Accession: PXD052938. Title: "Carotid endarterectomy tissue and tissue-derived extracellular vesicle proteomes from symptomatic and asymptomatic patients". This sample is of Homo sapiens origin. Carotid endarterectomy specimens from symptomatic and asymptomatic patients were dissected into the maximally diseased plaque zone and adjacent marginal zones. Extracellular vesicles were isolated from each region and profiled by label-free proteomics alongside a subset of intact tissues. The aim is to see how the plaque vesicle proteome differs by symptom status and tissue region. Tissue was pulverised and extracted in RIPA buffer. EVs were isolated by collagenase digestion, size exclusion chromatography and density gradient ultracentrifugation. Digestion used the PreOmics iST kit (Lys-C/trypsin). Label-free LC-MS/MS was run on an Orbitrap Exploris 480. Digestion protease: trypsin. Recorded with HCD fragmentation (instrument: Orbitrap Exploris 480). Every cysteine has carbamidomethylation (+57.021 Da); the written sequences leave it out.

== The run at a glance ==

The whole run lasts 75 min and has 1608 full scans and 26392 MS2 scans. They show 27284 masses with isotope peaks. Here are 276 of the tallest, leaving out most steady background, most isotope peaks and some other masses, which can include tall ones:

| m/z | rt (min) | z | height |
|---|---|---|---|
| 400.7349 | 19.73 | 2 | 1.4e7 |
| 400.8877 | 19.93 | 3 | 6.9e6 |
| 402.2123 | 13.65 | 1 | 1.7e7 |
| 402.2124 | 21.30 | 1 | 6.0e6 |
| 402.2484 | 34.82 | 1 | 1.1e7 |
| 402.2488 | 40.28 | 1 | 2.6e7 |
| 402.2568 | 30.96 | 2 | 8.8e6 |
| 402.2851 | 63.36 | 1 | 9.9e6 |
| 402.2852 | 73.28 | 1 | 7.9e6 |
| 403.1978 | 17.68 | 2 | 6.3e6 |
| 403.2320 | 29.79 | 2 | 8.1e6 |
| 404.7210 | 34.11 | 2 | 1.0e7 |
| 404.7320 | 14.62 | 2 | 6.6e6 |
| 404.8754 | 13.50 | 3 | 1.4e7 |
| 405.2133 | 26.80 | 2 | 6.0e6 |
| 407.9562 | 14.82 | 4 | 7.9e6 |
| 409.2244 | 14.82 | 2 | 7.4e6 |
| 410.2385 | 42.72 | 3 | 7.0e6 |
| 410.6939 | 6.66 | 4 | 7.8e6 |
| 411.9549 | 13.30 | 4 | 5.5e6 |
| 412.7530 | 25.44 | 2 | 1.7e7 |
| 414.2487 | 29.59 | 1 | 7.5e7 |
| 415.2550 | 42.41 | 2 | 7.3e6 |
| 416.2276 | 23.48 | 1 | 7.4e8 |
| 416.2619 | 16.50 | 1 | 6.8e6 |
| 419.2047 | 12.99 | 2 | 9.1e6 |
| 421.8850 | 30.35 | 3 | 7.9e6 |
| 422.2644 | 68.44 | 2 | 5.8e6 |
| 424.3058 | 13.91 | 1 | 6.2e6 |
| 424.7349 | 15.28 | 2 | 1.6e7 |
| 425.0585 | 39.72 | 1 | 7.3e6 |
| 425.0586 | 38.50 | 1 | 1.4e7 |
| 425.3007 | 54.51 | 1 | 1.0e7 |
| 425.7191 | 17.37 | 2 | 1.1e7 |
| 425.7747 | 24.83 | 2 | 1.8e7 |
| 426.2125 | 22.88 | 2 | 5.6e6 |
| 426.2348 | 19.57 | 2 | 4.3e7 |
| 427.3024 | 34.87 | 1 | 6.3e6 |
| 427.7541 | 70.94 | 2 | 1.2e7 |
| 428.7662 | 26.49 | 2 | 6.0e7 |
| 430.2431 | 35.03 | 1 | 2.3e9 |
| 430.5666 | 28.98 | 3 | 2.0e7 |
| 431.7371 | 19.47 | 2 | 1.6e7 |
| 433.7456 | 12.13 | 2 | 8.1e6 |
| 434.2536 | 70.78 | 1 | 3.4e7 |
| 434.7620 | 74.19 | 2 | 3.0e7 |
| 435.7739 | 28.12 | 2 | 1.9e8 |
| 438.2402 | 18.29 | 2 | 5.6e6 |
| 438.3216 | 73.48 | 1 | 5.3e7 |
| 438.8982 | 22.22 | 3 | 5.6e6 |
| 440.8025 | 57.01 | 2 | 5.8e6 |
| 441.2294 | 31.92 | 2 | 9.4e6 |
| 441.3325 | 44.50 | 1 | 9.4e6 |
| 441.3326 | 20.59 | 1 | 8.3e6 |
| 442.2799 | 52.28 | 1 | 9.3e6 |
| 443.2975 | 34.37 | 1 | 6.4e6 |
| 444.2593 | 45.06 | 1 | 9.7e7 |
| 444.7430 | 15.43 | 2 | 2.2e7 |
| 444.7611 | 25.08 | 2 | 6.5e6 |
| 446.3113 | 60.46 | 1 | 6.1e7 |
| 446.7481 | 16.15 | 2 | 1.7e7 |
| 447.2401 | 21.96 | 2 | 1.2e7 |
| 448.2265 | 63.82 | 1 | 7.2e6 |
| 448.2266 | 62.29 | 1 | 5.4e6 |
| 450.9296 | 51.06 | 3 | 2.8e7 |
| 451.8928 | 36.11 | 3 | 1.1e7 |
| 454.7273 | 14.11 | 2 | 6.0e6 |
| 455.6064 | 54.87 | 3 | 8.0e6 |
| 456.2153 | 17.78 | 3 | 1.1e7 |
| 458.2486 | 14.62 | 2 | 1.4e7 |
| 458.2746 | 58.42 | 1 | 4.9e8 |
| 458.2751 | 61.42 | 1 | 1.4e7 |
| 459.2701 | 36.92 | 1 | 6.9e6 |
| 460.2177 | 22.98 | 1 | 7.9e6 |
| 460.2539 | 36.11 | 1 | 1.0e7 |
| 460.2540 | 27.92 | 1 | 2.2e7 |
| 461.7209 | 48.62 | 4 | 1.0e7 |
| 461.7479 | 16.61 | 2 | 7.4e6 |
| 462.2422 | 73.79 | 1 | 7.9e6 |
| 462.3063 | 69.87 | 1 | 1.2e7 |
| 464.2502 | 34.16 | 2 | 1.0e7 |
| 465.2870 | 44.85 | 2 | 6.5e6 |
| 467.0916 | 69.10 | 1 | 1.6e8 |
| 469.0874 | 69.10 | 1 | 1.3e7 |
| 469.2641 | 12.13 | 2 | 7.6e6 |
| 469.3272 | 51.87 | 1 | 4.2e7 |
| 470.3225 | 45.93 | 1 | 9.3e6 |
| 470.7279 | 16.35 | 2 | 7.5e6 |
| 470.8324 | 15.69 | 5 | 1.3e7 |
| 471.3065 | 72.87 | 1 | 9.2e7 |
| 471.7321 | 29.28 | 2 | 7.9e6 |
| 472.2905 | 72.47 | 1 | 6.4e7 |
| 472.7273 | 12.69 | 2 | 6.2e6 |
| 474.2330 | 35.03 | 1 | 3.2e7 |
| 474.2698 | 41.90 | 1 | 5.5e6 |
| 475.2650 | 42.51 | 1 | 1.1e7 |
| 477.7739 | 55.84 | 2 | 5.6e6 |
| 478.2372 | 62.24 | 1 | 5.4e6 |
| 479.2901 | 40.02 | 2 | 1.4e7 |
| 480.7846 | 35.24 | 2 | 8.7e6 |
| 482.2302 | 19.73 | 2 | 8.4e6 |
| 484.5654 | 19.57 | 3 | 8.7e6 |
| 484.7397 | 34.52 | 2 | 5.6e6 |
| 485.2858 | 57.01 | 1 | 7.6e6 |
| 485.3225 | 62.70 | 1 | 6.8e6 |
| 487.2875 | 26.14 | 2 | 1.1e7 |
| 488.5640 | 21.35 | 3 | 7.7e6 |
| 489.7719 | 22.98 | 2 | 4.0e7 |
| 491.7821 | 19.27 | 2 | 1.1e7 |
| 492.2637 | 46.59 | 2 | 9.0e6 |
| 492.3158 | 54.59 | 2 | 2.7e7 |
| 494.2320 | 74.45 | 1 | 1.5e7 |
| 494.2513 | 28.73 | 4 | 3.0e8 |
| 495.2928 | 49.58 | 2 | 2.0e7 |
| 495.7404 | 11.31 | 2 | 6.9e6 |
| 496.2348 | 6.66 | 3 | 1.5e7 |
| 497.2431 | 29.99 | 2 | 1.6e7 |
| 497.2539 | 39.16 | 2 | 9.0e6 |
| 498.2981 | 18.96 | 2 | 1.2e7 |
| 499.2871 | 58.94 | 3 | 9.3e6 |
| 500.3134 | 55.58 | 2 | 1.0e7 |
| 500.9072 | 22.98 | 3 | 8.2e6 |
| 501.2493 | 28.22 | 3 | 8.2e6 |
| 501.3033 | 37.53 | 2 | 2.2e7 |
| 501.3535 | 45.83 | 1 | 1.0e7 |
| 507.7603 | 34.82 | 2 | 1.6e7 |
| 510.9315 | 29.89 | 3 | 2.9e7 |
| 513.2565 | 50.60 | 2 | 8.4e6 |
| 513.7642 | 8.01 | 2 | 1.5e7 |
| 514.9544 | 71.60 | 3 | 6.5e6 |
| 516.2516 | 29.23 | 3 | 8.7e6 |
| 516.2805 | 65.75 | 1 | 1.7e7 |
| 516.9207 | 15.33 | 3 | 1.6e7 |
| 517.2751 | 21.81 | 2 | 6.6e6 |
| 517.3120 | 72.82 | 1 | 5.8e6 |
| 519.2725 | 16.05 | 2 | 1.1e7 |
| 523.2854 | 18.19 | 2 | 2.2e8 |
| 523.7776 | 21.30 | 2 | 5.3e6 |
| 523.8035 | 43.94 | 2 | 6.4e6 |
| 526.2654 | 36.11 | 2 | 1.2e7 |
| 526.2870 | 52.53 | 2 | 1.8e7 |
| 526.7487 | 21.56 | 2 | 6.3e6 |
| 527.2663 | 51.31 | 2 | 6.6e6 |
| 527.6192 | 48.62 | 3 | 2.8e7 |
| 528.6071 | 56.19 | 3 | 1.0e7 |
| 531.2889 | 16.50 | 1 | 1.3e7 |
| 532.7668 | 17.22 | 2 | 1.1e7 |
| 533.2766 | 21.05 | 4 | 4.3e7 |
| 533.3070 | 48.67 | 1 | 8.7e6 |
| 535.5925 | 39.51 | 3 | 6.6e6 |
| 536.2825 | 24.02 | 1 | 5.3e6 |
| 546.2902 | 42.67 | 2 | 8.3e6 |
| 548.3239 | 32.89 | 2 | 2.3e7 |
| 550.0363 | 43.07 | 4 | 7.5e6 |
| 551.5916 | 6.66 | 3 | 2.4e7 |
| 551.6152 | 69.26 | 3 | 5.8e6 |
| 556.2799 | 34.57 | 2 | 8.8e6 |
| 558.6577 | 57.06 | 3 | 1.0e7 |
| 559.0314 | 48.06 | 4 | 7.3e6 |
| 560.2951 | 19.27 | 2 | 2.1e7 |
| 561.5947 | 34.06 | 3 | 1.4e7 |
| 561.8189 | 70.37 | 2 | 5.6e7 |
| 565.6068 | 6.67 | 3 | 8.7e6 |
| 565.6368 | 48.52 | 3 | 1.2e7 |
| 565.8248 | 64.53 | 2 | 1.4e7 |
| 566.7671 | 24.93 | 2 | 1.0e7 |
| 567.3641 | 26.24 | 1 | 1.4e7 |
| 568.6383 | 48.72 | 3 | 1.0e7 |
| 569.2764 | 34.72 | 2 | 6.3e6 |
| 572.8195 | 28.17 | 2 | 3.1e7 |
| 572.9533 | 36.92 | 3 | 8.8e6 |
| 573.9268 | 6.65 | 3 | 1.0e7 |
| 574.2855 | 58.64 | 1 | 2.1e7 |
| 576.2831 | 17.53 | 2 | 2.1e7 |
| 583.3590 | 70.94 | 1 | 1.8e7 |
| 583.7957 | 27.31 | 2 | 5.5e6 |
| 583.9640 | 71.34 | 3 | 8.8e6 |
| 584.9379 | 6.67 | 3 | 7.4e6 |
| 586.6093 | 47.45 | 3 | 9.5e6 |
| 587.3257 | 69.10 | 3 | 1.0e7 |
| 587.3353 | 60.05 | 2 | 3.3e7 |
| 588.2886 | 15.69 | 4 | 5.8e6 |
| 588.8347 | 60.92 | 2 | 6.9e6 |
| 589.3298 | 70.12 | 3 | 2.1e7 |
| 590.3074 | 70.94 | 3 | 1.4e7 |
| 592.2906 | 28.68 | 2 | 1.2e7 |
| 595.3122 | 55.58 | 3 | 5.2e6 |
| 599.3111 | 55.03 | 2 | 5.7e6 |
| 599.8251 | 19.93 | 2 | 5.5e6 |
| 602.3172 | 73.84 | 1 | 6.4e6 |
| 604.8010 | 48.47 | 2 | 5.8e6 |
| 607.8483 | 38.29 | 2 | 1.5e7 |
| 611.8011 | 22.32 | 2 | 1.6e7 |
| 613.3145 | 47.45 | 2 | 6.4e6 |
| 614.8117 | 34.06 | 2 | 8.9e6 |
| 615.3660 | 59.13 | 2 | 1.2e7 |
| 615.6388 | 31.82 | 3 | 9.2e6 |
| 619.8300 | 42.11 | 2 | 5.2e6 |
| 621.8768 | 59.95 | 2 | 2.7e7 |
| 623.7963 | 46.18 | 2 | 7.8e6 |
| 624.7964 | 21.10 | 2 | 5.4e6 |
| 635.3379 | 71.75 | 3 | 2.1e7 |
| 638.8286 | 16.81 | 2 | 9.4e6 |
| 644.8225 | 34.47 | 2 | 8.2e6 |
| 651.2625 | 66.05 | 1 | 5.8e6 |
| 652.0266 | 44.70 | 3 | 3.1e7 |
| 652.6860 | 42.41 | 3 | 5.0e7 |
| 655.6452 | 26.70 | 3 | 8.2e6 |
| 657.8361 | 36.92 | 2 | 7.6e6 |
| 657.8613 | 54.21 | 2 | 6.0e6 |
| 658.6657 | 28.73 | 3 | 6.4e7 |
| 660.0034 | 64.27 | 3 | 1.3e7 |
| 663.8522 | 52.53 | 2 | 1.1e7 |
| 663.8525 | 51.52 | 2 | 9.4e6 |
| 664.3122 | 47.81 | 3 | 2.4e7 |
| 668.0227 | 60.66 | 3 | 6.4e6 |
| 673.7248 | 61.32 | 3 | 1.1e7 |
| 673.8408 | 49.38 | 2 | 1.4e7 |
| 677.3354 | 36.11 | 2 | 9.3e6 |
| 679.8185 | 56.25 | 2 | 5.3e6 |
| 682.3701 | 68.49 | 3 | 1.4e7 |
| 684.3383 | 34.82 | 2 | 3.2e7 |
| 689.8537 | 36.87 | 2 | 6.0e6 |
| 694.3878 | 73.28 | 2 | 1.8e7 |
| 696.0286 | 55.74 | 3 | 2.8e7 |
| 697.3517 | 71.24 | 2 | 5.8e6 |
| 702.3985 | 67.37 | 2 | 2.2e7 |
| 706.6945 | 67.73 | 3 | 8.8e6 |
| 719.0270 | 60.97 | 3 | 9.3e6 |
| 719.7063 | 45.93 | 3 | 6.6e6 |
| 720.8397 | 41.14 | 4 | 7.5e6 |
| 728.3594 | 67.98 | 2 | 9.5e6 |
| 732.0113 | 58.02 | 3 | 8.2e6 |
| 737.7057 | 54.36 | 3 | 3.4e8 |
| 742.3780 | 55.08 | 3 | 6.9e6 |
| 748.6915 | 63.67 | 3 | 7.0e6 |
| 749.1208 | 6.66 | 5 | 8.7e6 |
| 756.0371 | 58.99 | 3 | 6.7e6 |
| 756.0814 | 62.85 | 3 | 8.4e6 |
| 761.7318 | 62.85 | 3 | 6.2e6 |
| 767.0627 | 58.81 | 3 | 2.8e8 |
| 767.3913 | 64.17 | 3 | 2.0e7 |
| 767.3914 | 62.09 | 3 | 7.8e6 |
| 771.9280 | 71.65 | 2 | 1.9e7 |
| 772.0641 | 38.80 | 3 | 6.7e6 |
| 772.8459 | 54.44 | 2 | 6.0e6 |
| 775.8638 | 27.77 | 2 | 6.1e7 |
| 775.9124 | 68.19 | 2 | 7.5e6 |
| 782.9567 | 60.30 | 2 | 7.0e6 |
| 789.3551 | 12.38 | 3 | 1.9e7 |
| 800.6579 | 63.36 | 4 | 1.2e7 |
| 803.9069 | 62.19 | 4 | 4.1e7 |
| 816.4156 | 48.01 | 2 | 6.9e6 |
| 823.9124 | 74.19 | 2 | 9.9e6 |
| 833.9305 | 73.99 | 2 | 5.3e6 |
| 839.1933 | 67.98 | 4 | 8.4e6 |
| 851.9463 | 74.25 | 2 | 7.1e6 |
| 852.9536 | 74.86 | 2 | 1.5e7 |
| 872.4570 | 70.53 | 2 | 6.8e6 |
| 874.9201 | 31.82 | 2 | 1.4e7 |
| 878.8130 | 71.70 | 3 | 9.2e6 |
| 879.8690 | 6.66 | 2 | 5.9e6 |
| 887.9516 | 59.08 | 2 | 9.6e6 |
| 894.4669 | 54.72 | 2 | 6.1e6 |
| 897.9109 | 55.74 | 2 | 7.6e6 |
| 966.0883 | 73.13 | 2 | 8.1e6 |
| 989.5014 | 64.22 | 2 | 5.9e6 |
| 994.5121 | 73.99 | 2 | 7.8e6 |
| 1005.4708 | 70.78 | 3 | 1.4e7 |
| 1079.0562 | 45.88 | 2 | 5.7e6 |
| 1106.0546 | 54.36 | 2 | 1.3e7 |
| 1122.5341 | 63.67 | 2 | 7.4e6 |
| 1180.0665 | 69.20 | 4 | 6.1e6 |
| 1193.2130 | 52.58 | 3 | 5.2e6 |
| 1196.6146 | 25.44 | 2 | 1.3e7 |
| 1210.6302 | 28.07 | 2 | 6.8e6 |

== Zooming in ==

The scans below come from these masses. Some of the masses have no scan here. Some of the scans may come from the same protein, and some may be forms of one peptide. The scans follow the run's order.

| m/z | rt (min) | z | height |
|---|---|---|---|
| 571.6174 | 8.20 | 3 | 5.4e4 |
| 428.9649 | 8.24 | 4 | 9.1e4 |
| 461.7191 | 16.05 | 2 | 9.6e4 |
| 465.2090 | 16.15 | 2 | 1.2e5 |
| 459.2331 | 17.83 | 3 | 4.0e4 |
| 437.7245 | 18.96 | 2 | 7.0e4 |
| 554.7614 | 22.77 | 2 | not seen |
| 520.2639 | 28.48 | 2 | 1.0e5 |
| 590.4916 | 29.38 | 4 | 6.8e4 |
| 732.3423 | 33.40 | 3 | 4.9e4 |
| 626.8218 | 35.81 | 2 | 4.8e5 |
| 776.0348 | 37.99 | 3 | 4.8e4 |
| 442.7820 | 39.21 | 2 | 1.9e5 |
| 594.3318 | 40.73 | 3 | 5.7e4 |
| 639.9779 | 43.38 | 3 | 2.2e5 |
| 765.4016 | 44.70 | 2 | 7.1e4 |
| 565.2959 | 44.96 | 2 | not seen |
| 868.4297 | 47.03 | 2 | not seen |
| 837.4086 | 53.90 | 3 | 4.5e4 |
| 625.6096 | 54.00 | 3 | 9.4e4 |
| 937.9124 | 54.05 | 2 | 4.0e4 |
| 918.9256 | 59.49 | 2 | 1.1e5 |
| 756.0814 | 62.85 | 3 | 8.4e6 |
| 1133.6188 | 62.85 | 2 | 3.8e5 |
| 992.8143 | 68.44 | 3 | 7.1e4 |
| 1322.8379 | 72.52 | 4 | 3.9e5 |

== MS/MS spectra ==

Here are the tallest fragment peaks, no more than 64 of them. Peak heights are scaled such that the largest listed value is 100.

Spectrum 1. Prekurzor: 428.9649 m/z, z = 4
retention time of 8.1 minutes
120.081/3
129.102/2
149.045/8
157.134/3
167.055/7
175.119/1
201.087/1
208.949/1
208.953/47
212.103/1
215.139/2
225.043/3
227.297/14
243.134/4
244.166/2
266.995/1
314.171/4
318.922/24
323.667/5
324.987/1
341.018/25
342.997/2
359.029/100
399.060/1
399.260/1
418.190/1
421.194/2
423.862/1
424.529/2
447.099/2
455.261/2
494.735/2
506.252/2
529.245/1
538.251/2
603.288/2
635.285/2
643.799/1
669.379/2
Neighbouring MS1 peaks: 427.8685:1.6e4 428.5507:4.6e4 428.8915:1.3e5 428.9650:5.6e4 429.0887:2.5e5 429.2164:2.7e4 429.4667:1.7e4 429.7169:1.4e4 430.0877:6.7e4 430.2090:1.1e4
What each peak is:
y(5)+ 669.379
y(8)++ 494.735
y(9)++ 538.251
y(11)++ 643.799
b(2)+ 243.134
b(3)+ 314.171
y(1)-H2O+ 129.102
y(9)-CH4SO++ 506.252
y(9)-H2O++ 529.245
y(11)-NH3++ 635.285
a(2)+ 215.139
Peptide call: LEAIPNSGM(ox)DHTQRK [fairly high]
Source protein: Choline transporter-like protein 1 (SLC44A1, Q8WWI5)

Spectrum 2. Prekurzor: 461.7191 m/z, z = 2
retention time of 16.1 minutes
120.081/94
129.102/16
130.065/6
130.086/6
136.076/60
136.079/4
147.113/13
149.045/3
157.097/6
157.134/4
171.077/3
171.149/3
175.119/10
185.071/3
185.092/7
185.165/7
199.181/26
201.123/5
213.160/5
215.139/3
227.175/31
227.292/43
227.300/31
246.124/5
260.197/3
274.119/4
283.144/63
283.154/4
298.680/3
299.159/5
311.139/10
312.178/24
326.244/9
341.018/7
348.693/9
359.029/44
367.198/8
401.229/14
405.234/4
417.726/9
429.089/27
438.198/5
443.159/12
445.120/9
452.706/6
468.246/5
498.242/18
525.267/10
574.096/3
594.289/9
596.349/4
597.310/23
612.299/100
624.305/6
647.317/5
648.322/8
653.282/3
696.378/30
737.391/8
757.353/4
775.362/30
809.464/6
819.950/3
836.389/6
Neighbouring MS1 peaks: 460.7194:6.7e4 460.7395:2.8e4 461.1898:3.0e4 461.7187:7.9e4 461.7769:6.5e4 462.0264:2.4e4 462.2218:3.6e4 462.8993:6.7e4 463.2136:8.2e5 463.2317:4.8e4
What each peak is:
y(1)+ 147.113
y(3)+ 367.198
y(4)+ 468.246
y(5)+ 525.267
y(6)+ 612.299
y(7)+ 775.362
b(2)+ 311.139
y(1)-H2O+ 129.102
y(1)-NH3+ 130.086
y(6)-H2O+ 594.289
y(7)-H2O+ 757.353
a(2)+ 283.144
Imm-F 120.081
Imm-Y 136.076
Peptide call: FYSGTGYK [high]
Source protein: V-type proton ATPase 116 kDa subunit a 3 (TCIRG1, Q13488)

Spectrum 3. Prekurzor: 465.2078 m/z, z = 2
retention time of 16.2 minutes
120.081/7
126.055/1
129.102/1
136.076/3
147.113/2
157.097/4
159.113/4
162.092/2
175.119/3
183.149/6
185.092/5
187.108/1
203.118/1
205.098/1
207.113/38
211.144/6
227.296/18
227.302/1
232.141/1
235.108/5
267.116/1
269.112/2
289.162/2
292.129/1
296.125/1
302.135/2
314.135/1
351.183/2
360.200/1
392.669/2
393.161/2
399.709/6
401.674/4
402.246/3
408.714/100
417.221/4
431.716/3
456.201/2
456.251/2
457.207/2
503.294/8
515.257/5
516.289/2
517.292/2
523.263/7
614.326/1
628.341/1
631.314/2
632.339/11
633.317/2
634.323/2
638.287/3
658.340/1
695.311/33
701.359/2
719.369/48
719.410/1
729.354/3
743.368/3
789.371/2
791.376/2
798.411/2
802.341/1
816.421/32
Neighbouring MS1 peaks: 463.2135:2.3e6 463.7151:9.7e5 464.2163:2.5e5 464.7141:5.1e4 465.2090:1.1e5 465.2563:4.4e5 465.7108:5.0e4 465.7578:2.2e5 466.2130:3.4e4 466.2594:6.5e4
What each peak is:
y(1)+ 175.119
y(2)+ 232.141
y(3)+ 360.200
y(4)+ 523.263
y(5)+ 638.287
y(6)+ 695.311
b(2)+ 235.108
b(3)+ 292.129
a(2)+ 207.113
precursor-H2O++ 456.201
Imm-F 120.081
Imm-Y 136.076
Peptide call: SFGDYQGR [high]
Source protein: Hyaluronan and proteoglycan link protein 3 (HAPLN3, Q96S86)
Probable co-eluting peptide: IPSETLNR, 2+, precursor 465.26. Ions: b(2)+ 211.144, y(2)+ 289.162, y(3)+ 402.246, y(4)+ 503.294, y(5)+ 632.339, y(6)+ 719.369, y(7)+ 816.421

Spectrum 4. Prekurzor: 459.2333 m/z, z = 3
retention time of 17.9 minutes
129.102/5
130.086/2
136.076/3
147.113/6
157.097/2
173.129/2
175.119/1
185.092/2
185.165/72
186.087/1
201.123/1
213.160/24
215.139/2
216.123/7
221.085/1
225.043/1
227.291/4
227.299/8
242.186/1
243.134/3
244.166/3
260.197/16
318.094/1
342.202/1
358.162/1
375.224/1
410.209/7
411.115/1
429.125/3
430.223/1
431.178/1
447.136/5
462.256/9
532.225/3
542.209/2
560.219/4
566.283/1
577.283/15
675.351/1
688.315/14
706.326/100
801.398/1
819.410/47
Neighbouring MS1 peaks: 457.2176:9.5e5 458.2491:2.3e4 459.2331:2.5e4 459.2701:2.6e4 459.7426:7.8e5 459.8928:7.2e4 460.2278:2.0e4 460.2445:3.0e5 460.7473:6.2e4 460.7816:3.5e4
What each peak is:
y(1)+ 147.113
y(11)+++ 430.223
b(2)+ 185.092
y(1)-H2O+ 129.102
y(1)-NH3+ 130.086
a(2)+ 157.097
Imm-Y 136.076
Peptide call: SPSLQSETVHYK [low] / TSSQLVTM(ox)HDLK [very low]
Source protein: E3 ubiquitin-protein ligase MGRN1 (MGRN1, O60291), if the peptide is right
Probable co-eluting peptide: VLEDSDLK, 2+, precursor 459.74. Ions: b(2)+ 213.160, y(2)+ 260.197, b(3)+ 342.202, y(3)+ 375.224, y(4)+ 462.256, y(5)+ 577.283, y(6)+ 706.326, y(7)+ 819.410

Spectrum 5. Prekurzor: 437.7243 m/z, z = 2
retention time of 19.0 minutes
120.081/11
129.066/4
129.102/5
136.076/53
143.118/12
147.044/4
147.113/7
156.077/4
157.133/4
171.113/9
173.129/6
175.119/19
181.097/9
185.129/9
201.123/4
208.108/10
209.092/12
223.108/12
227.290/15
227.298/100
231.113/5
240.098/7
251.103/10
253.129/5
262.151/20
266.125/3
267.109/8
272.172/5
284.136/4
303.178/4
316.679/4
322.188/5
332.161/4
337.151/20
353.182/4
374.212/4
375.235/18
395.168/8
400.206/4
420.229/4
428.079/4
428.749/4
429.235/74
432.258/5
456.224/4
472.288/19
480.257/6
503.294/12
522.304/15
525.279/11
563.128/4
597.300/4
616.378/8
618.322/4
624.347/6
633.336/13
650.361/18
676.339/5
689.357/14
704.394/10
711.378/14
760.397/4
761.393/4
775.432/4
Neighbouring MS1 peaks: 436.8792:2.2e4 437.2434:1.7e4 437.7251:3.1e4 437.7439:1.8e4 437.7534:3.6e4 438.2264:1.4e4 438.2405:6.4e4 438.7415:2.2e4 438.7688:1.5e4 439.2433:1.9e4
What each peak is:
y(1)+ 156.077
y(2)+ 284.136
y(4)+ 525.279
y(5)+ 624.347
y(6)+ 711.378
b(2)+ 251.103
y(2)-H2O+ 266.125
y(2)-NH3+ 267.109
y(3)-NH3+ 395.168
b(3)-H2O+ 332.161
a(2)+ 223.108
Imm-Y 136.076
Peptide call: YSVLQQH [fairly high]
Source protein: Sortilin (SORT1, Q99523)

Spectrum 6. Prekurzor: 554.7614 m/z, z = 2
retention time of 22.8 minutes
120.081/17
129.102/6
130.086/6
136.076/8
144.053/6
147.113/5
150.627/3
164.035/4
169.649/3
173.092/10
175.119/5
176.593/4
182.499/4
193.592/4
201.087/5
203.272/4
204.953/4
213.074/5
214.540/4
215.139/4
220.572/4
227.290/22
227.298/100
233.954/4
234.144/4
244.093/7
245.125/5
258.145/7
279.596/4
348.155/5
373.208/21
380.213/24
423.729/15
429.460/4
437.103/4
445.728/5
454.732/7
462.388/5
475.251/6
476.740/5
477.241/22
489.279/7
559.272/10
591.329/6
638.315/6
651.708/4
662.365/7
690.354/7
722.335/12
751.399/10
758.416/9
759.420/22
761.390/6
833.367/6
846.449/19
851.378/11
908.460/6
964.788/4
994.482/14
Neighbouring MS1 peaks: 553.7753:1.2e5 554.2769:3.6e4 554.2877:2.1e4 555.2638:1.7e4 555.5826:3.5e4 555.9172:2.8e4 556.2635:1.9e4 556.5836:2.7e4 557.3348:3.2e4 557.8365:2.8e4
What each peak is:
y(1)+ 147.113
y(3)+ 373.208
y(5)+ 559.272
y(6)+ 722.335
y(7)+ 851.378
b(3)+ 258.145
b(8)+ 833.367
y(1)-H2O+ 129.102
y(1)-NH3+ 130.086
Imm-Y 136.076
Peptide call: SGLEYADPEK [high]
Source protein: Caveolin-2 (CAV2, P51636)

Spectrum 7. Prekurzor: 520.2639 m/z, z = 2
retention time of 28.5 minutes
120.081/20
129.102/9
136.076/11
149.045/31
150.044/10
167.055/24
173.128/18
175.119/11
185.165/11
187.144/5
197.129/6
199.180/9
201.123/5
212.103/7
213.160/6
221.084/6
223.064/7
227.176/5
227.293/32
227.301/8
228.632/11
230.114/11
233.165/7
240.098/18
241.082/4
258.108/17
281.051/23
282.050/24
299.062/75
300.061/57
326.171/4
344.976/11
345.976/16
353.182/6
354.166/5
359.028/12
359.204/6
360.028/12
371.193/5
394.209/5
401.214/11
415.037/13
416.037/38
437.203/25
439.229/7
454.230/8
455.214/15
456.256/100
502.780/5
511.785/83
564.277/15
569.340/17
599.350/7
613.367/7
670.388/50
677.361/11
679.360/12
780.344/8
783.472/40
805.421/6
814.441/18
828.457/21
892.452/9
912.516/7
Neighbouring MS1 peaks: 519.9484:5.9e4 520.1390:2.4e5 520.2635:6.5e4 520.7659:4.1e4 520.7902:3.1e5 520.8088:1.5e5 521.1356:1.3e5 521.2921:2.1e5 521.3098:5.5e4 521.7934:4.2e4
What each peak is:
y(1)+ 175.119
y(3)+ 401.214
y(4)+ 564.277
y(5)+ 677.361
y(6)+ 805.421
y(7)+ 892.452
y(6)-H2O++ 394.209
Imm-F 120.081
Imm-Y 136.076
Peptide call: FSQLYPER [fairly high]
Source protein: Lanosterol synthase (LSS, P48449)
Probable co-eluting peptide: QEITLPPSR, 2+, precursor 520.79. Ions: b(2)+ 258.108, y(3)+ 359.204, b(3)+ 371.193, y(4)+ 456.256, y(5)+ 569.340, y(6)+ 670.388, y(7)+ 783.472, y(8)+ 912.516

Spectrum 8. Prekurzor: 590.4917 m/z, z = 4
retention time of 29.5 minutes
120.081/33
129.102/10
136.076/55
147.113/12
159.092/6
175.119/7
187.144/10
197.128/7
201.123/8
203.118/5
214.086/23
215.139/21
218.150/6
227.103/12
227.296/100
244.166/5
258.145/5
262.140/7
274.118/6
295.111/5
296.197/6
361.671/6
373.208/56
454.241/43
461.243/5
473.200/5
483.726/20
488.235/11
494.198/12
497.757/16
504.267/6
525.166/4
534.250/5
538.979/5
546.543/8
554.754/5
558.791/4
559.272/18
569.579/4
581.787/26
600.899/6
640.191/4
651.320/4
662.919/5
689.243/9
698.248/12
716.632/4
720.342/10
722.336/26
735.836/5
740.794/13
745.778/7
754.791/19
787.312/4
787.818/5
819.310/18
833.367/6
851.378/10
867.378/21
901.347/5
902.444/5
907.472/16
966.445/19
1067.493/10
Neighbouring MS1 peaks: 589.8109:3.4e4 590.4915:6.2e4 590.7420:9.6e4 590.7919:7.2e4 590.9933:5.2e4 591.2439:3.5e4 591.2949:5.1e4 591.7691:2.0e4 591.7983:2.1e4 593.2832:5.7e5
Compared with scan 6, this peptide measures about 1250.43 Da heavier. The peaks in common include scan 6's y(1)+, y(3)+, y(5)+, y(6)+ and y(7)+.
What each peak is:
y(1)+ 147.113
y(3)+ 373.208
y(4)+ 488.235
y(5)+ 559.272
y(6)+ 722.336
y(6)++ 361.671
y(7)+ 851.378
b(2)+ 295.111
b(4)+ 525.166
b(5)+ 640.191
b(12)++ 698.248
b(13)++ 754.791
b(14)++ 819.310
b(14)+++ 546.543
b(15)+++ 600.899
b(17)+++ 662.919
y(1)-H2O+ 129.102
y(2)-H2O+ 258.145
y(7)-H2O+ 833.367
b(12)-H2O++ 689.243
b(13)-H2O++ 745.778
Imm-F 120.081
Imm-Y 136.076
Peptide call: FM(ox)DDDSYSHHSGLEYADPEK [high]
Source protein: Caveolin-2 (CAV2, P51636)

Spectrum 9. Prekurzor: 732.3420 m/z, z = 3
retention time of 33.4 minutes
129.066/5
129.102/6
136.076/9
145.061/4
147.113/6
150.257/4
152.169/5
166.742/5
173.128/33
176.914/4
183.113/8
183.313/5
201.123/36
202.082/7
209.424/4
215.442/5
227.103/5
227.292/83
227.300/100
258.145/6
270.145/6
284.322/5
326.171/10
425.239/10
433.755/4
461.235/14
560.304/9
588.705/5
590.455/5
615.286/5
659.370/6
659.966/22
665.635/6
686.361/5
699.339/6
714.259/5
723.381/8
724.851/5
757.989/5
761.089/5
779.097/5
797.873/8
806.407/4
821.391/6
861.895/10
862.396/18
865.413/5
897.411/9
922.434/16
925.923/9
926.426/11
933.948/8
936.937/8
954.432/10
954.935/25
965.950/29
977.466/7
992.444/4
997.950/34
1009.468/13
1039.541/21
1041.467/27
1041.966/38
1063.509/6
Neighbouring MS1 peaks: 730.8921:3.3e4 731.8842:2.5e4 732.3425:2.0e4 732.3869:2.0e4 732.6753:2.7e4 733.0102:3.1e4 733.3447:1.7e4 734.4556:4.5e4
What each peak is:
y(1)+ 147.113
y(4)+ 461.235
y(5)+ 560.304
y(6)+ 659.370
y(7)+ 806.407
y(9)+ 1063.509
y(14)++ 861.895
y(15)++ 897.411
y(16)++ 925.923
y(17)++ 954.432
y(18)++ 997.950
y(18)+++ 665.635
y(19)++ 1041.467
b(2)+ 201.123
y(1)-H2O+ 129.102
y(2)-H2O+ 258.145
y(15)-CH4SO++ 865.413
y(17)-CH4SO++ 922.434
y(18)-CH4SO++ 965.950
y(19)-CH4SO++ 1009.468
b(2)-H2O+ 183.113
b(3)-H2O+ 270.145
a(2)+ 173.128
internal-SGG 202.082
y(14)++ isotope 862.396
y(16)++ isotope 926.426
y(19)++ isotope 1041.966
Peptide call: LSSGGAEM(ox)FHVQEM(ox)VVGQEK [high]
Source protein: Integrin alpha-9 (ITGA9, Q13797)

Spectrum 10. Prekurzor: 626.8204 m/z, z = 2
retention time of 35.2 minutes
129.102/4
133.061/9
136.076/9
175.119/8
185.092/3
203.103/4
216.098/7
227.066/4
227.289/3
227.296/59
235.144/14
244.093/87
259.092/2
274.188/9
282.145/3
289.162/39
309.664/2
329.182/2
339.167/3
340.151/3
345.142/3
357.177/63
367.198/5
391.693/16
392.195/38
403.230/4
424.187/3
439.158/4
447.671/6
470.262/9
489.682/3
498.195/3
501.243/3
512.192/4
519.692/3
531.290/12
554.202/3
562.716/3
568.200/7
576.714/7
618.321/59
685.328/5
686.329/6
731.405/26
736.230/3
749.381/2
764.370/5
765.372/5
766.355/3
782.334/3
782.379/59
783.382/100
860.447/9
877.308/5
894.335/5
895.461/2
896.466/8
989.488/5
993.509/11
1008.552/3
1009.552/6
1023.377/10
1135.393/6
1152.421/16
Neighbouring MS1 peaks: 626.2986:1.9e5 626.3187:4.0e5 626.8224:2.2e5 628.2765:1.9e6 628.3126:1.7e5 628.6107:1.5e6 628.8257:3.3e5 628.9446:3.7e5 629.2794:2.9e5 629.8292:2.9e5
What each peak is: nothing assigned
Peptide call: unassigned

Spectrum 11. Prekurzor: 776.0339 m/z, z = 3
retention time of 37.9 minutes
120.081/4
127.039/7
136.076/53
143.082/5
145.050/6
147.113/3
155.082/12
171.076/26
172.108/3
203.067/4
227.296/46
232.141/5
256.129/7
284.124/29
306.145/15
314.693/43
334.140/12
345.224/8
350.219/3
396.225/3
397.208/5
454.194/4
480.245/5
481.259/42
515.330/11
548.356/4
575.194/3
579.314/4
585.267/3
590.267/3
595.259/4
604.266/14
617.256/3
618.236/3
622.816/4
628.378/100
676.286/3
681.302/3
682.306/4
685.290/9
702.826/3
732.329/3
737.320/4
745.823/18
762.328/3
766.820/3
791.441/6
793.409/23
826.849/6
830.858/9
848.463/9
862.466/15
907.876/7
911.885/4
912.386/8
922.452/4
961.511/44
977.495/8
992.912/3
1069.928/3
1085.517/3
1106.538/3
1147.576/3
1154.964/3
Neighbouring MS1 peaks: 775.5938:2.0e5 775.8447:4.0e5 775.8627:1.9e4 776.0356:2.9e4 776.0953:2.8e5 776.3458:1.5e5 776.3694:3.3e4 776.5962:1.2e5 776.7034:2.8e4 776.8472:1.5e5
What each peak is:
y(1)+ 147.113
y(7)+ 793.409
y(7)++ 397.208
y(8)+ 922.452
y(9)+ 1085.517
b(3)+ 350.219
b(5)+ 548.356
b(12)++ 702.826
Imm-Y 136.076
Peptide call: VIHVVTSEM(ox)DNYEPGVYTEK [fairly high]
Source protein: Catenin alpha-1 (CTNNA1, P35221)
Probable co-eluting peptide: SDENEDPSVVGEFK, 2+, precursor 776.34. Ions: b(2)+ 203.067, y(4)+ 480.245, b(5)+ 575.194, y(5)+ 579.314, y(8)+ 862.466, y(9)+ 977.495, y(10)+ 1106.538

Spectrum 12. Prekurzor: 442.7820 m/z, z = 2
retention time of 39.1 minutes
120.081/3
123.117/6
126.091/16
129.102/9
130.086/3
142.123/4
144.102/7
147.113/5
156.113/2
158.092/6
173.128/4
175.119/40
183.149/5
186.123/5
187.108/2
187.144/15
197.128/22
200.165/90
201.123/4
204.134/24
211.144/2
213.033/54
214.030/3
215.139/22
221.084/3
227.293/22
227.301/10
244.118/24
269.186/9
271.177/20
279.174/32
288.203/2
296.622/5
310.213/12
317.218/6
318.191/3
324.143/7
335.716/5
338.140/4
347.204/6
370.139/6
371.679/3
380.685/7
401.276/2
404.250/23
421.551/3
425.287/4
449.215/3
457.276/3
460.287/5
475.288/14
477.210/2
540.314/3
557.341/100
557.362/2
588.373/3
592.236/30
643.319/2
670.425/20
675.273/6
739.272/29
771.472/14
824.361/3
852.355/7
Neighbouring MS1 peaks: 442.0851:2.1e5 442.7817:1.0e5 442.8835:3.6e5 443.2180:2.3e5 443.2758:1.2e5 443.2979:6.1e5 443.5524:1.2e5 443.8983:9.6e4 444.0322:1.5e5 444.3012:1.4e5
What each peak is:
y(1)+ 175.119
y(3)+ 347.204
y(4)+ 460.287
y(5)+ 557.341
y(5)++ 279.174
y(6)+ 670.425
y(6)++ 335.716
y(7)+ 771.472
b(2)+ 215.139
y(1)-NH3+ 158.092
y(5)-NH3+ 540.314
b(2)-H2O+ 197.128
b(3)-H2O+ 310.213
a(2)+ 187.144
Peptide call: ITIPIATR [high]
Source protein: Integrin alpha-11 (ITGA11, Q9UKX5)

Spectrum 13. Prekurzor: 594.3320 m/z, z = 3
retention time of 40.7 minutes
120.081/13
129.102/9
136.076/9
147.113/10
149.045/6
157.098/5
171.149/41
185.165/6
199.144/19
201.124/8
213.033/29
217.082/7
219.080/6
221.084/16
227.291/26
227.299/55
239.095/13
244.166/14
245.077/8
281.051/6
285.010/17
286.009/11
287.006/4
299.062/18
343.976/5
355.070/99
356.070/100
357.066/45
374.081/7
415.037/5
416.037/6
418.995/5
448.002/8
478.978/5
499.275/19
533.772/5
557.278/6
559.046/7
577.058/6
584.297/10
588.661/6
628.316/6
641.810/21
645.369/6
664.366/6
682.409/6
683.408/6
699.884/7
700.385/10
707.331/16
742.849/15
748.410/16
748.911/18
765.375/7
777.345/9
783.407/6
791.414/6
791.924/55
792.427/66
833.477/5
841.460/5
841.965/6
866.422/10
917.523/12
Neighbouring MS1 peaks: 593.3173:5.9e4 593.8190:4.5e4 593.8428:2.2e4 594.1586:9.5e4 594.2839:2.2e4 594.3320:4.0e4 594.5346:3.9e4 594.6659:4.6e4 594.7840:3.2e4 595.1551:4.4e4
What each peak is:
y(1)+ 147.113
y(2)+ 244.166
y(11)++ 664.366
y(12)++ 699.884
y(13)++ 748.410
y(13)+++ 499.275
y(14)++ 791.924
y(15)++ 841.460
b(2)+ 199.144
y(1)-H2O+ 129.102
y(14)-NH3++ 783.407
a(2)+ 171.149
precursor-NH3+++ 588.661
y(12)++ isotope 700.385
y(13)++ isotope 748.911
y(14)++ isotope 792.427
y(15)++ isotope 841.965
Peptide call: VVSPALLDRETLENPK [fairly high]
Source protein: Cadherin-13 (CDH13, P55290)

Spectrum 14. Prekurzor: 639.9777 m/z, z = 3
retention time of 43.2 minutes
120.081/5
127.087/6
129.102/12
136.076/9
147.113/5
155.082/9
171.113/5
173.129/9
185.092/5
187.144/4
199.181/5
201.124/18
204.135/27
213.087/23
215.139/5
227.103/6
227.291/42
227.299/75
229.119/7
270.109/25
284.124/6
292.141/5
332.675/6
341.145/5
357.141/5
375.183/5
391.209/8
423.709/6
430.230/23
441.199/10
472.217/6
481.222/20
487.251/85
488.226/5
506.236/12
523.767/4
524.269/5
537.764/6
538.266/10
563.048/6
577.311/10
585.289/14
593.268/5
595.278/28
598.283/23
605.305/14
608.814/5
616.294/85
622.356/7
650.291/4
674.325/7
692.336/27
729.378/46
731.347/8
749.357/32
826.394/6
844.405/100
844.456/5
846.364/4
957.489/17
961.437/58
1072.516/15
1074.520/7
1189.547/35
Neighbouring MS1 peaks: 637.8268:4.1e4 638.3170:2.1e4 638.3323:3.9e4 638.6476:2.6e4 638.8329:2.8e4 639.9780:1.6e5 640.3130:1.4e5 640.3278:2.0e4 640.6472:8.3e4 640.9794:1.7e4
What each peak is:
y(1)+ 147.113
y(2)+ 204.135
y(4)+ 430.230
y(5)+ 487.251
y(6)+ 616.294
y(7)+ 729.378
y(8)+ 844.405
y(9)+ 957.489
y(10)+ 1072.516
y(11)++ 585.289
b(2)+ 155.082
b(3)+ 292.141
b(4)+ 391.209
b(5)+ 506.236
b(6)+ 605.305
b(7)+ 692.336
b(8)+ 749.357
b(8)++ 375.183
b(9)++ 423.709
b(10)+ 961.437
b(10)++ 481.222
b(11)+ 1074.520
b(11)++ 537.764
b(12)+ 1189.547
b(12)++ 595.278
y(1)-H2O+ 129.102
y(6)-H2O+ 598.283
y(8)-H2O+ 826.394
b(5)-H2O+ 488.226
b(7)-H2O+ 674.325
b(8)-H2O+ 731.347
b(10)-H2O++ 472.217
a(2)+ 127.087
a(6)+ 577.311
internal-PD-CO 185.092
internal-DI-CO 201.124
internal-PD 213.087
internal-PE 227.103
internal-DI 229.119
internal-GPD 270.109
internal-EGP 284.124
internal-GPEG 341.145
internal-SGPD 357.141
internal-PDID 441.199
Peptide call: GPHVDVSGPDIDIEGPEGK [high]
Source protein: Neuroblast differentiation-associated protein AHNAK (AHNAK, Q09666)

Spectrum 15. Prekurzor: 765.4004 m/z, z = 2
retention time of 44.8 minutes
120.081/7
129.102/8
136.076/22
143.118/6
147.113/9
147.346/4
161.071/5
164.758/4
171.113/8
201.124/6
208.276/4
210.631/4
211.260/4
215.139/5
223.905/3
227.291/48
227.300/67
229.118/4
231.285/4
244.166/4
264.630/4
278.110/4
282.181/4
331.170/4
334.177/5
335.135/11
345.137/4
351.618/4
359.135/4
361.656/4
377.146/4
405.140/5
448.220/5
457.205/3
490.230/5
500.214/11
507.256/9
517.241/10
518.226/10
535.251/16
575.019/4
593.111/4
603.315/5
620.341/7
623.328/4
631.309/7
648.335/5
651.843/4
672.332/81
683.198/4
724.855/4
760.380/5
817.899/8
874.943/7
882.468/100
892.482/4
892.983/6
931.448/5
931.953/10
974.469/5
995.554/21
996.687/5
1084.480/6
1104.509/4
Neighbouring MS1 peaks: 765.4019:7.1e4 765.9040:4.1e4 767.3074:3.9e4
What each peak is:
y(1)+ 147.113
y(6)+ 672.332
y(8)+ 882.468
y(9)+ 995.554
b(2)+ 201.124
b(5)+ 535.251
b(6)+ 648.335
y(1)-H2O+ 129.102
b(5)-H2O+ 517.241
b(5)-NH3+ 518.226
b(6)-NH3+ 631.309
a(5)+ 507.256
a(6)+ 620.341
internal-GYI 334.177
internal-NGY 335.135
internal-NGYI 448.220
Imm-Y 136.076
Peptide call: LSNGYIPIPGQQDK [medium]
Source protein: Myosin-10 (MYH10, P35580), if the peptide is right

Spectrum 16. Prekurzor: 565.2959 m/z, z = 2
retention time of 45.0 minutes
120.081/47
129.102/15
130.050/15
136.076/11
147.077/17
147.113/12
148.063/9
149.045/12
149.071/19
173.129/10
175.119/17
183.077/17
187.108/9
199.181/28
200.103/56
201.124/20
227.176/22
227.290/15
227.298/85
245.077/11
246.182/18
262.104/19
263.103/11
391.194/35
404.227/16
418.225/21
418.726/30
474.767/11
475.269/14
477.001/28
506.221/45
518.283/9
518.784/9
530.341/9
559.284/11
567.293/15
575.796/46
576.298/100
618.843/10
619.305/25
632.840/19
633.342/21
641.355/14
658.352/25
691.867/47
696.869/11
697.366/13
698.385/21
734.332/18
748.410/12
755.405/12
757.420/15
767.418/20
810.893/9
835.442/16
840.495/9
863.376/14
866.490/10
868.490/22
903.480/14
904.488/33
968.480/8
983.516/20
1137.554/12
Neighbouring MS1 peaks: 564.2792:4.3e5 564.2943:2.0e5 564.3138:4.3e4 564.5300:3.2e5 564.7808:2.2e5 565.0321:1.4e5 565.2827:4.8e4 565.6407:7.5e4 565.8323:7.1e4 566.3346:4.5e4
What each peak is:
y(1)+ 147.077
y(2)+ 262.104
b(6)+ 698.385
b(7)+ 755.405
b(8)+ 868.490
b(9)+ 983.516
y(1)-NH3+ 130.050
y(2)-NH3+ 245.077
a(2)+ 187.108
a(8)+ 840.495
Peptide call: DVDRIVGLDQ [medium]
Source protein: Myosin-10 (MYH10, P35580) (or a close relative), if the peptide is right

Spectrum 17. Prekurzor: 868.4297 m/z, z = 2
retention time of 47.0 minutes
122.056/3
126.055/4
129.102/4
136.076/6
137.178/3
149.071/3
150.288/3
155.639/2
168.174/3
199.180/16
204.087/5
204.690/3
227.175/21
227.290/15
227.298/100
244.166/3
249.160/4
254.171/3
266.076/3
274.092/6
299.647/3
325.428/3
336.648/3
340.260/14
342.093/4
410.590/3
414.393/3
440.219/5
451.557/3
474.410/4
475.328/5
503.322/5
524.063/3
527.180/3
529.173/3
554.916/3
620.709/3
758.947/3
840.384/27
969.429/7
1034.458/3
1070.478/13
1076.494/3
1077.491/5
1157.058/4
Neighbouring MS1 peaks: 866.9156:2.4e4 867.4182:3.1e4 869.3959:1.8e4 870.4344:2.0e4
What each peak is:
y(8)+ 840.384
y(9)+ 969.429
y(10)+ 1070.478
b(2)+ 227.175
b(3)+ 340.260
b(4)+ 503.322
a(2)+ 199.180
a(4)+ 475.328
internal-LYY 440.219
Imm-Y 136.076
Peptide call: IILYYTEPGSHVSQE [fairly high]
Source protein: Collagen alpha-1(XV) chain (COL15A1, P39059)

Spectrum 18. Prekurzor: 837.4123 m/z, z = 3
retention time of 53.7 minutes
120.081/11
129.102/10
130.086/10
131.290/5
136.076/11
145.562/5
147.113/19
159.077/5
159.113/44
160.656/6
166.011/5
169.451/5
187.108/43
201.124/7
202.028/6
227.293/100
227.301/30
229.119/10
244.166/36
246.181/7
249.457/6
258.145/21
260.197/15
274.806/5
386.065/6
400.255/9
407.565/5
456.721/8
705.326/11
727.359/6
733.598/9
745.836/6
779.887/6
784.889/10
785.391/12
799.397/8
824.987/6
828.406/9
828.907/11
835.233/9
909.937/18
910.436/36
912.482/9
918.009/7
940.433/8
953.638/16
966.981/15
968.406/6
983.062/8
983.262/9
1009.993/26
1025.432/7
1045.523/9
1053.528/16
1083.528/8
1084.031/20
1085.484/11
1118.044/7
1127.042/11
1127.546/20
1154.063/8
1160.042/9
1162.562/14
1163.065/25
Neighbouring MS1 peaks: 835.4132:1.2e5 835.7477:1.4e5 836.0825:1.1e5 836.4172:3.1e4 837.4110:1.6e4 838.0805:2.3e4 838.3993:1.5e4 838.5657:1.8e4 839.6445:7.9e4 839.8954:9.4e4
What each peak is:
y(1)+ 147.113
y(2)+ 244.166
y(4)+ 400.255
y(14)++ 784.889
y(15)++ 828.406
y(16)++ 909.937
y(18)++ 1009.993
y(19)++ 1083.528
y(20)++ 1127.042
y(21)++ 1162.562
b(2)+ 187.108
b(3)+ 258.145
y(1)-H2O+ 129.102
y(1)-NH3+ 130.086
y(13)-H2O++ 727.359
y(20)-H2O++ 1118.044
b(15)-NH3++ 779.887
a(2)+ 159.113
Imm-F 120.081
Imm-Y 136.076
y(14)++ isotope 785.391
y(15)++ isotope 828.907
y(16)++ isotope 910.436
y(19)++ isotope 1084.031
y(20)++ isotope 1127.546
y(21)++ isotope 1163.065
Peptide call: SVASFSIYSPHTGIQEYQDGVPK [fairly high]
Source protein: Carboxypeptidase Q (CPQ, Q9Y646)

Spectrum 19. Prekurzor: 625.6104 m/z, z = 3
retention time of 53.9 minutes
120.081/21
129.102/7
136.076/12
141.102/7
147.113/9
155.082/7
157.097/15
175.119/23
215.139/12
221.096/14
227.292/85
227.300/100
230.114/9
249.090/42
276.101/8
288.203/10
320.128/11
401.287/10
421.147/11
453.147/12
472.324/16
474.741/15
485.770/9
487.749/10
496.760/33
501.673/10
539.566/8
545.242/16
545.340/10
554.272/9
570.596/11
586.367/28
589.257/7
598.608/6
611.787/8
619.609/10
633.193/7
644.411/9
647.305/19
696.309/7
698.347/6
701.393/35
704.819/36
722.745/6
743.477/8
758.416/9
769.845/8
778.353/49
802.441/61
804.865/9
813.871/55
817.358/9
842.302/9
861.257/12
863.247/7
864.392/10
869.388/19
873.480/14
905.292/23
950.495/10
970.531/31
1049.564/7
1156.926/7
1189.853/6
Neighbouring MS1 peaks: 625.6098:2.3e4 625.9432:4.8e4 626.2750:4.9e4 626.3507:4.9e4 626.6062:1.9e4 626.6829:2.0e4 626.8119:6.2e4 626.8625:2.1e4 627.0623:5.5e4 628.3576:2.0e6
What each peak is:
y(1)+ 175.119
y(2)+ 288.203
y(3)+ 401.287
y(4)+ 472.324
y(5)+ 586.367
y(6)+ 701.393
y(7)+ 802.441
y(8)+ 873.480
y(9)+ 970.531
y(9)++ 485.770
y(10)++ 554.272
y(11)++ 611.787
y(12)++ 647.305
y(13)++ 704.819
y(14)++ 778.353
y(15)++ 813.871
y(16)++ 864.392
b(2)+ 249.090
b(3)+ 320.128
b(8)+ 905.292
y(13)-NH3++ 696.309
y(14)-NH3++ 769.845
y(15)-H2O++ 804.865
a(2)+ 221.096
precursor-H2O+++ 619.609
Imm-F 120.081
Peptide call: M(ox)TAFDADDPATDNALLR with a sodium ion in place of a proton (+21.982 Da); the site is not settled [fairly high]
Source protein: Cadherin-13 (CDH13, P55290)

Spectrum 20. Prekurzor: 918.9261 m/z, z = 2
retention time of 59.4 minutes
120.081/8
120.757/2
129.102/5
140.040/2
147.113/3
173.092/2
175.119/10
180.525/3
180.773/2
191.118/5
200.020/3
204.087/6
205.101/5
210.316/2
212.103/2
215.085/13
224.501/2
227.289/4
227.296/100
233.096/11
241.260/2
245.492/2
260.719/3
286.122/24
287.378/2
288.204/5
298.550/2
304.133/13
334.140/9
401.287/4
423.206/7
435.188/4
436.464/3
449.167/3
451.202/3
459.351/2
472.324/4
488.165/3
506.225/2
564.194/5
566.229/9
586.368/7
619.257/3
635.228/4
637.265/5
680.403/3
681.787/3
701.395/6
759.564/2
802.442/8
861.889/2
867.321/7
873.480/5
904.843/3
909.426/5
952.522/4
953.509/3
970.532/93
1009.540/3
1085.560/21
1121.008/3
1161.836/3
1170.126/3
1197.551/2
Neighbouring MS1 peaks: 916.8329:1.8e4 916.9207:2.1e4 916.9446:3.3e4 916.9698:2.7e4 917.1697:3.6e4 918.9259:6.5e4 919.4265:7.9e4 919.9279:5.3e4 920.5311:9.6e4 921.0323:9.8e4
Compared with scan 19, the neutral mass is about 37.97 Da lighter. Recurring here: scan 19's y(2)+, y(3)+, y(4)+, y(5)+, y(6)+, y(7)+, y(8)+ and y(9)+. Shifted by that mass: that scan's b(8)+ to 867.321.
What each peak is:
y(1)+ 175.119
y(2)+ 288.204
y(3)+ 401.287
y(4)+ 472.324
y(5)+ 586.368
y(6)+ 701.395
y(7)+ 802.442
y(8)+ 873.480
y(9)+ 970.532
y(10)+ 1085.560
b(2)+ 233.096
b(3)+ 304.133
b(4)+ 451.202
b(5)+ 566.229
b(6)+ 637.265
b(8)+ 867.321
y(9)-H2O+ 952.522
y(9)-NH3+ 953.509
b(2)-H2O+ 215.085
b(3)-H2O+ 286.122
b(6)-H2O+ 619.257
a(2)+ 205.101
a(4)+ 423.206
internal-TA 173.092
internal-AFD 334.140
internal-TAFD 435.188
internal-FDAD 449.167
Imm-F 120.081
Peptide call: MTAFDADDPATDNALLR [high]
Source protein: Cadherin-13 (CDH13, P55290)

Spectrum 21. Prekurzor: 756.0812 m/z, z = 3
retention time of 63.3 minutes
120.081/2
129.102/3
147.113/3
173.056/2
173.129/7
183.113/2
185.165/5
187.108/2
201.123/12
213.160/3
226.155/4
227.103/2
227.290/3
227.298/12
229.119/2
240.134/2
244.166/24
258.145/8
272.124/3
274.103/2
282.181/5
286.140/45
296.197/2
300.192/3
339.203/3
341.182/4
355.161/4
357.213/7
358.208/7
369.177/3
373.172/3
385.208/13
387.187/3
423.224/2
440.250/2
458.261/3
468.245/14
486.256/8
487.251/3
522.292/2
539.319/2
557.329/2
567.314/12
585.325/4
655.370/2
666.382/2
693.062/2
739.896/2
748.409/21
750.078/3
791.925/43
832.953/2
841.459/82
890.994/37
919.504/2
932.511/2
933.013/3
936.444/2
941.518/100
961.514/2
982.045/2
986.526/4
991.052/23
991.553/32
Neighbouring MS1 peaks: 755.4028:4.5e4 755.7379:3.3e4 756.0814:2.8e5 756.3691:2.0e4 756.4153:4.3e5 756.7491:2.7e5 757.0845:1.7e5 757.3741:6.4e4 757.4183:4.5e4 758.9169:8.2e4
Compared with scan 13, the neutral mass is about 485.25 Da heavier. The peaks in common include scan 13's y(1)+, y(2)+, y(13)++, y(14)++ and y(15)++.
What each peak is:
y(1)+ 147.113
y(2)+ 244.166
y(3)+ 358.208
y(4)+ 487.251
y(8)+ 986.526
y(13)++ 748.409
y(14)++ 791.925
y(15)++ 841.459
y(16)++ 890.994
y(17)++ 941.518
y(18)++ 991.052
b(2)+ 173.056
b(3)+ 286.140
b(4)+ 385.208
b(5)+ 486.256
b(6)+ 585.325
y(1)-H2O+ 129.102
y(2)-H2O+ 226.155
y(3)-NH3+ 341.182
y(13)-NH3++ 739.896
y(15)-NH3++ 832.953
y(17)-H2O++ 932.511
y(17)-NH3++ 933.013
y(18)-H2O++ 982.045
b(5)-H2O+ 468.245
b(6)-H2O+ 567.314
b(7)-H2O+ 666.382
a(3)+ 258.145
a(4)+ 357.213
a(5)+ 458.261
a(6)+ 557.329
precursor-H2O+++ 750.078
internal-VT-CO 173.129
internal-VT-H2O 183.113
internal-IV-CO 185.165
internal-VS 187.108
internal-VT 201.123
internal-IV 213.160
internal-DI 229.119
internal-PAL 282.181
internal-VTV 300.192
y(18)++ isotope 991.553
Peptide call: GDIVTVVSPALLDRETLENPK [high]
Source protein: Cadherin-13 (CDH13, P55290)

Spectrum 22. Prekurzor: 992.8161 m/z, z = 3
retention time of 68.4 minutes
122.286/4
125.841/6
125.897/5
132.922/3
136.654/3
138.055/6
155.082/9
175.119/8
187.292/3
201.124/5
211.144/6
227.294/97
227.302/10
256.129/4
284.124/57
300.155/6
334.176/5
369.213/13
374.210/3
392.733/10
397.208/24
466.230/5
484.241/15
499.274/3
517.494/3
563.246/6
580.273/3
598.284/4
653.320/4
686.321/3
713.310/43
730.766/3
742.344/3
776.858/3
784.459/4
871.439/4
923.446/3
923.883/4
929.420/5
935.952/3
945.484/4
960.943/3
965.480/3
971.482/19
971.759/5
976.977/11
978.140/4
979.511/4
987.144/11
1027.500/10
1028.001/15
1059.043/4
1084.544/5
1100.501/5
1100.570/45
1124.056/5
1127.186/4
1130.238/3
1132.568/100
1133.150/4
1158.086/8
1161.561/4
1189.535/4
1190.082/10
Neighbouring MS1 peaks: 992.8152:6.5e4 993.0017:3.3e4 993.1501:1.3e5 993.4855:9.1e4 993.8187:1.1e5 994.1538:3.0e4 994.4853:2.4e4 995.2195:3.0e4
What each peak is:
y(1)+ 175.119
y(6)+ 784.459
y(6)++ 392.733
y(16)++ 976.977
y(17)++ 1027.500
y(19)++ 1132.568
y(20)++ 1190.082
b(2)+ 155.082
b(3)+ 284.124
b(4)+ 397.208
b(5)+ 484.241
b(6)+ 598.284
b(7)+ 713.310
b(9)+ 923.446
y(8)-NH3+ 979.511
y(19)-CH4SO++ 1100.570
y(19)-NH3++ 1124.056
y(20)-CH4SO++ 1158.086
b(5)-H2O+ 466.230
b(6)-H2O+ 580.273
a(3)+ 256.129
a(4)+ 369.213
precursor-CH4SO+++ 971.482
precursor-NH3+++ 987.144
internal-IS 201.124
internal-PI 211.144
internal-GEI 300.155
y(17)++ isotope 1028.001
Peptide call: PGEISNDPITFNTNLM(ox)GYPDRPGWLR [fairly high]
Source protein: Epsilon-sarcoglycan (SGCE, O43556)

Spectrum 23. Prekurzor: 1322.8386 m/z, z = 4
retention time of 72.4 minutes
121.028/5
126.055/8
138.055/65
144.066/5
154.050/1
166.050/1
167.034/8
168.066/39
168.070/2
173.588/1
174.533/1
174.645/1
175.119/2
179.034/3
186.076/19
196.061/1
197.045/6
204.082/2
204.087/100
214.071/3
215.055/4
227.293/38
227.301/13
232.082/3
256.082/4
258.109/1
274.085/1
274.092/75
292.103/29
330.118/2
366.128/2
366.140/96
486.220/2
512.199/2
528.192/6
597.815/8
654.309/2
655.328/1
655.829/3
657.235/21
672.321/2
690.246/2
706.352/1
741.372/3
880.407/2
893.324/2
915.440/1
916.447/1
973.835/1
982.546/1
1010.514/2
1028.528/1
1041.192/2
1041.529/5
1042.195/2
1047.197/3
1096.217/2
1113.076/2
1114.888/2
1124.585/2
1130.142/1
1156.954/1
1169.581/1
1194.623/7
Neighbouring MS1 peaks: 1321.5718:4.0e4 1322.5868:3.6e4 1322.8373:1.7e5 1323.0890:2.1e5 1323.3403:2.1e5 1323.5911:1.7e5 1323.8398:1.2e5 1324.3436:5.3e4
What each peak is:
y(1)+ 175.119
y(8)+ 982.546
y(10)+ 1194.623
y(10)++ 597.815
y(11)++ 655.328
y(13)++ 741.372
b(2)+ 258.109
b(4)+ 486.220
b(6)+ 672.321
b(9)+ 915.440
b(10)+ 1028.528
b(6)-H2O+ 654.309
b(10)-H2O+ 1010.514
b(11)-NH3+ 1124.585
HexNAc fragment 138.055
HexNAc fragment 144.066
HexNAc-2H2O 168.066
HexNAc-H2O 186.076
HexNAc 204.087
NeuAc-H2O 274.092
NeuAc 292.103
HexHexNAc 366.140
HexHexNAcFuc 512.199
Hex2HexNAc 528.192
HexHexNAcNeuAc 657.235
Y1+++ 1047.197
Y2+++ 1114.888
y(11)++ isotope 655.829
b(9)+ isotope 916.447
Peptide call: QEDLSVGSVLLTVN(HexNAc4Hex5Fuc1NeuAc2)ATDPDSLQHQTIR selected as M+1 [fairly high]
Source protein: Cadherin-13 (CDH13, P55290)

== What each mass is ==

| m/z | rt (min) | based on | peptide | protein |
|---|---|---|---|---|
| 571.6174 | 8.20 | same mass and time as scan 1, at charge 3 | LEAIPNSGM(ox)DHTQRK | SLC44A1 |
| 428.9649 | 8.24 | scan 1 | LEAIPNSGM(ox)DHTQRK | SLC44A1 |
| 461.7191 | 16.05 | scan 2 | FYSGTGYK | TCIRG1 |
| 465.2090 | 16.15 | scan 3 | SFGDYQGR | HAPLN3 |
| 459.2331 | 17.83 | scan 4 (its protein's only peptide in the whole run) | SPSLQSETVHYK (only a guess) | MGRN1, if the peptide is right (rests on one peptide) |
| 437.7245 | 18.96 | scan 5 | YSVLQQH | SORT1 |
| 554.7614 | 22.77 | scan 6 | SGLEYADPEK | CAV2 |
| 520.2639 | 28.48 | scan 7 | FSQLYPER | LSS |
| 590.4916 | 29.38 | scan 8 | FM(ox)DDDSYSHHSGLEYADPEK | CAV2 |
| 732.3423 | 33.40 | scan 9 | LSSGGAEM(ox)FHVQEM(ox)VVGQEK | ITGA9 |
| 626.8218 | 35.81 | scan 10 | unlabelled | - |
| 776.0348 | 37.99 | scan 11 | VIHVVTSEM(ox)DNYEPGVYTEK | CTNNA1 |
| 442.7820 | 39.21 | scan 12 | ITIPIATR | ITGA11 |
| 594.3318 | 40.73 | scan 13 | VVSPALLDRETLENPK | CDH13 |
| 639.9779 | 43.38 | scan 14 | GPHVDVSGPDIDIEGPEGK | AHNAK |
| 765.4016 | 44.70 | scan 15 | LSNGYIPIPGQQDK (uncertain) | MYH10, if the peptide is right |
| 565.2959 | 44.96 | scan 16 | DVDRIVGLDQ (uncertain) | MYH10 (or a close relative), if the peptide is right |
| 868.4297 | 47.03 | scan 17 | IILYYTEPGSHVSQE | COL15A1 |
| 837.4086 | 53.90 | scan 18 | SVASFSIYSPHTGIQEYQDGVPK | CPQ |
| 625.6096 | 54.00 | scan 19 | M(ox)TAFDADDPATDNALLR, carrying a sodium ion in place of a proton (+21.982 Da) at an undetermined site | CDH13 |
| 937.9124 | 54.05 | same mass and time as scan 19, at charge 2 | M(ox)TAFDADDPATDNALLR with a sodium ion in place of a proton (+21.982 Da); the site is not settled | CDH13 |
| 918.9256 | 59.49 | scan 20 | MTAFDADDPATDNALLR | CDH13 |
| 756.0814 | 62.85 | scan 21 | GDIVTVVSPALLDRETLENPK | CDH13 |
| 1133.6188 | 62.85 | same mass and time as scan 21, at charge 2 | GDIVTVVSPALLDRETLENPK | CDH13 |
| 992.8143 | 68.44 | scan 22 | PGEISNDPITFNTNLM(ox)GYPDRPGWLR | SGCE |
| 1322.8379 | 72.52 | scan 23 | QEDLSVGSVLLTVN(HexNAc4Hex5Fuc1NeuAc2)ATDPDSLQHQTIR selected as M+1 | CDH13 |

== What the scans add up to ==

- Scans 6 and 8: 2 peptides of Caveolin-2 (CAV2, P51636). These scans cover residues 13-32 of its 162 residues.
- Scans 13, 19, 20, 21 and 23: 4 peptides of Cadherin-13 (CDH13, P55290). These scans cover residues 267-283, 306-326 and 487-513 of its 713 residues.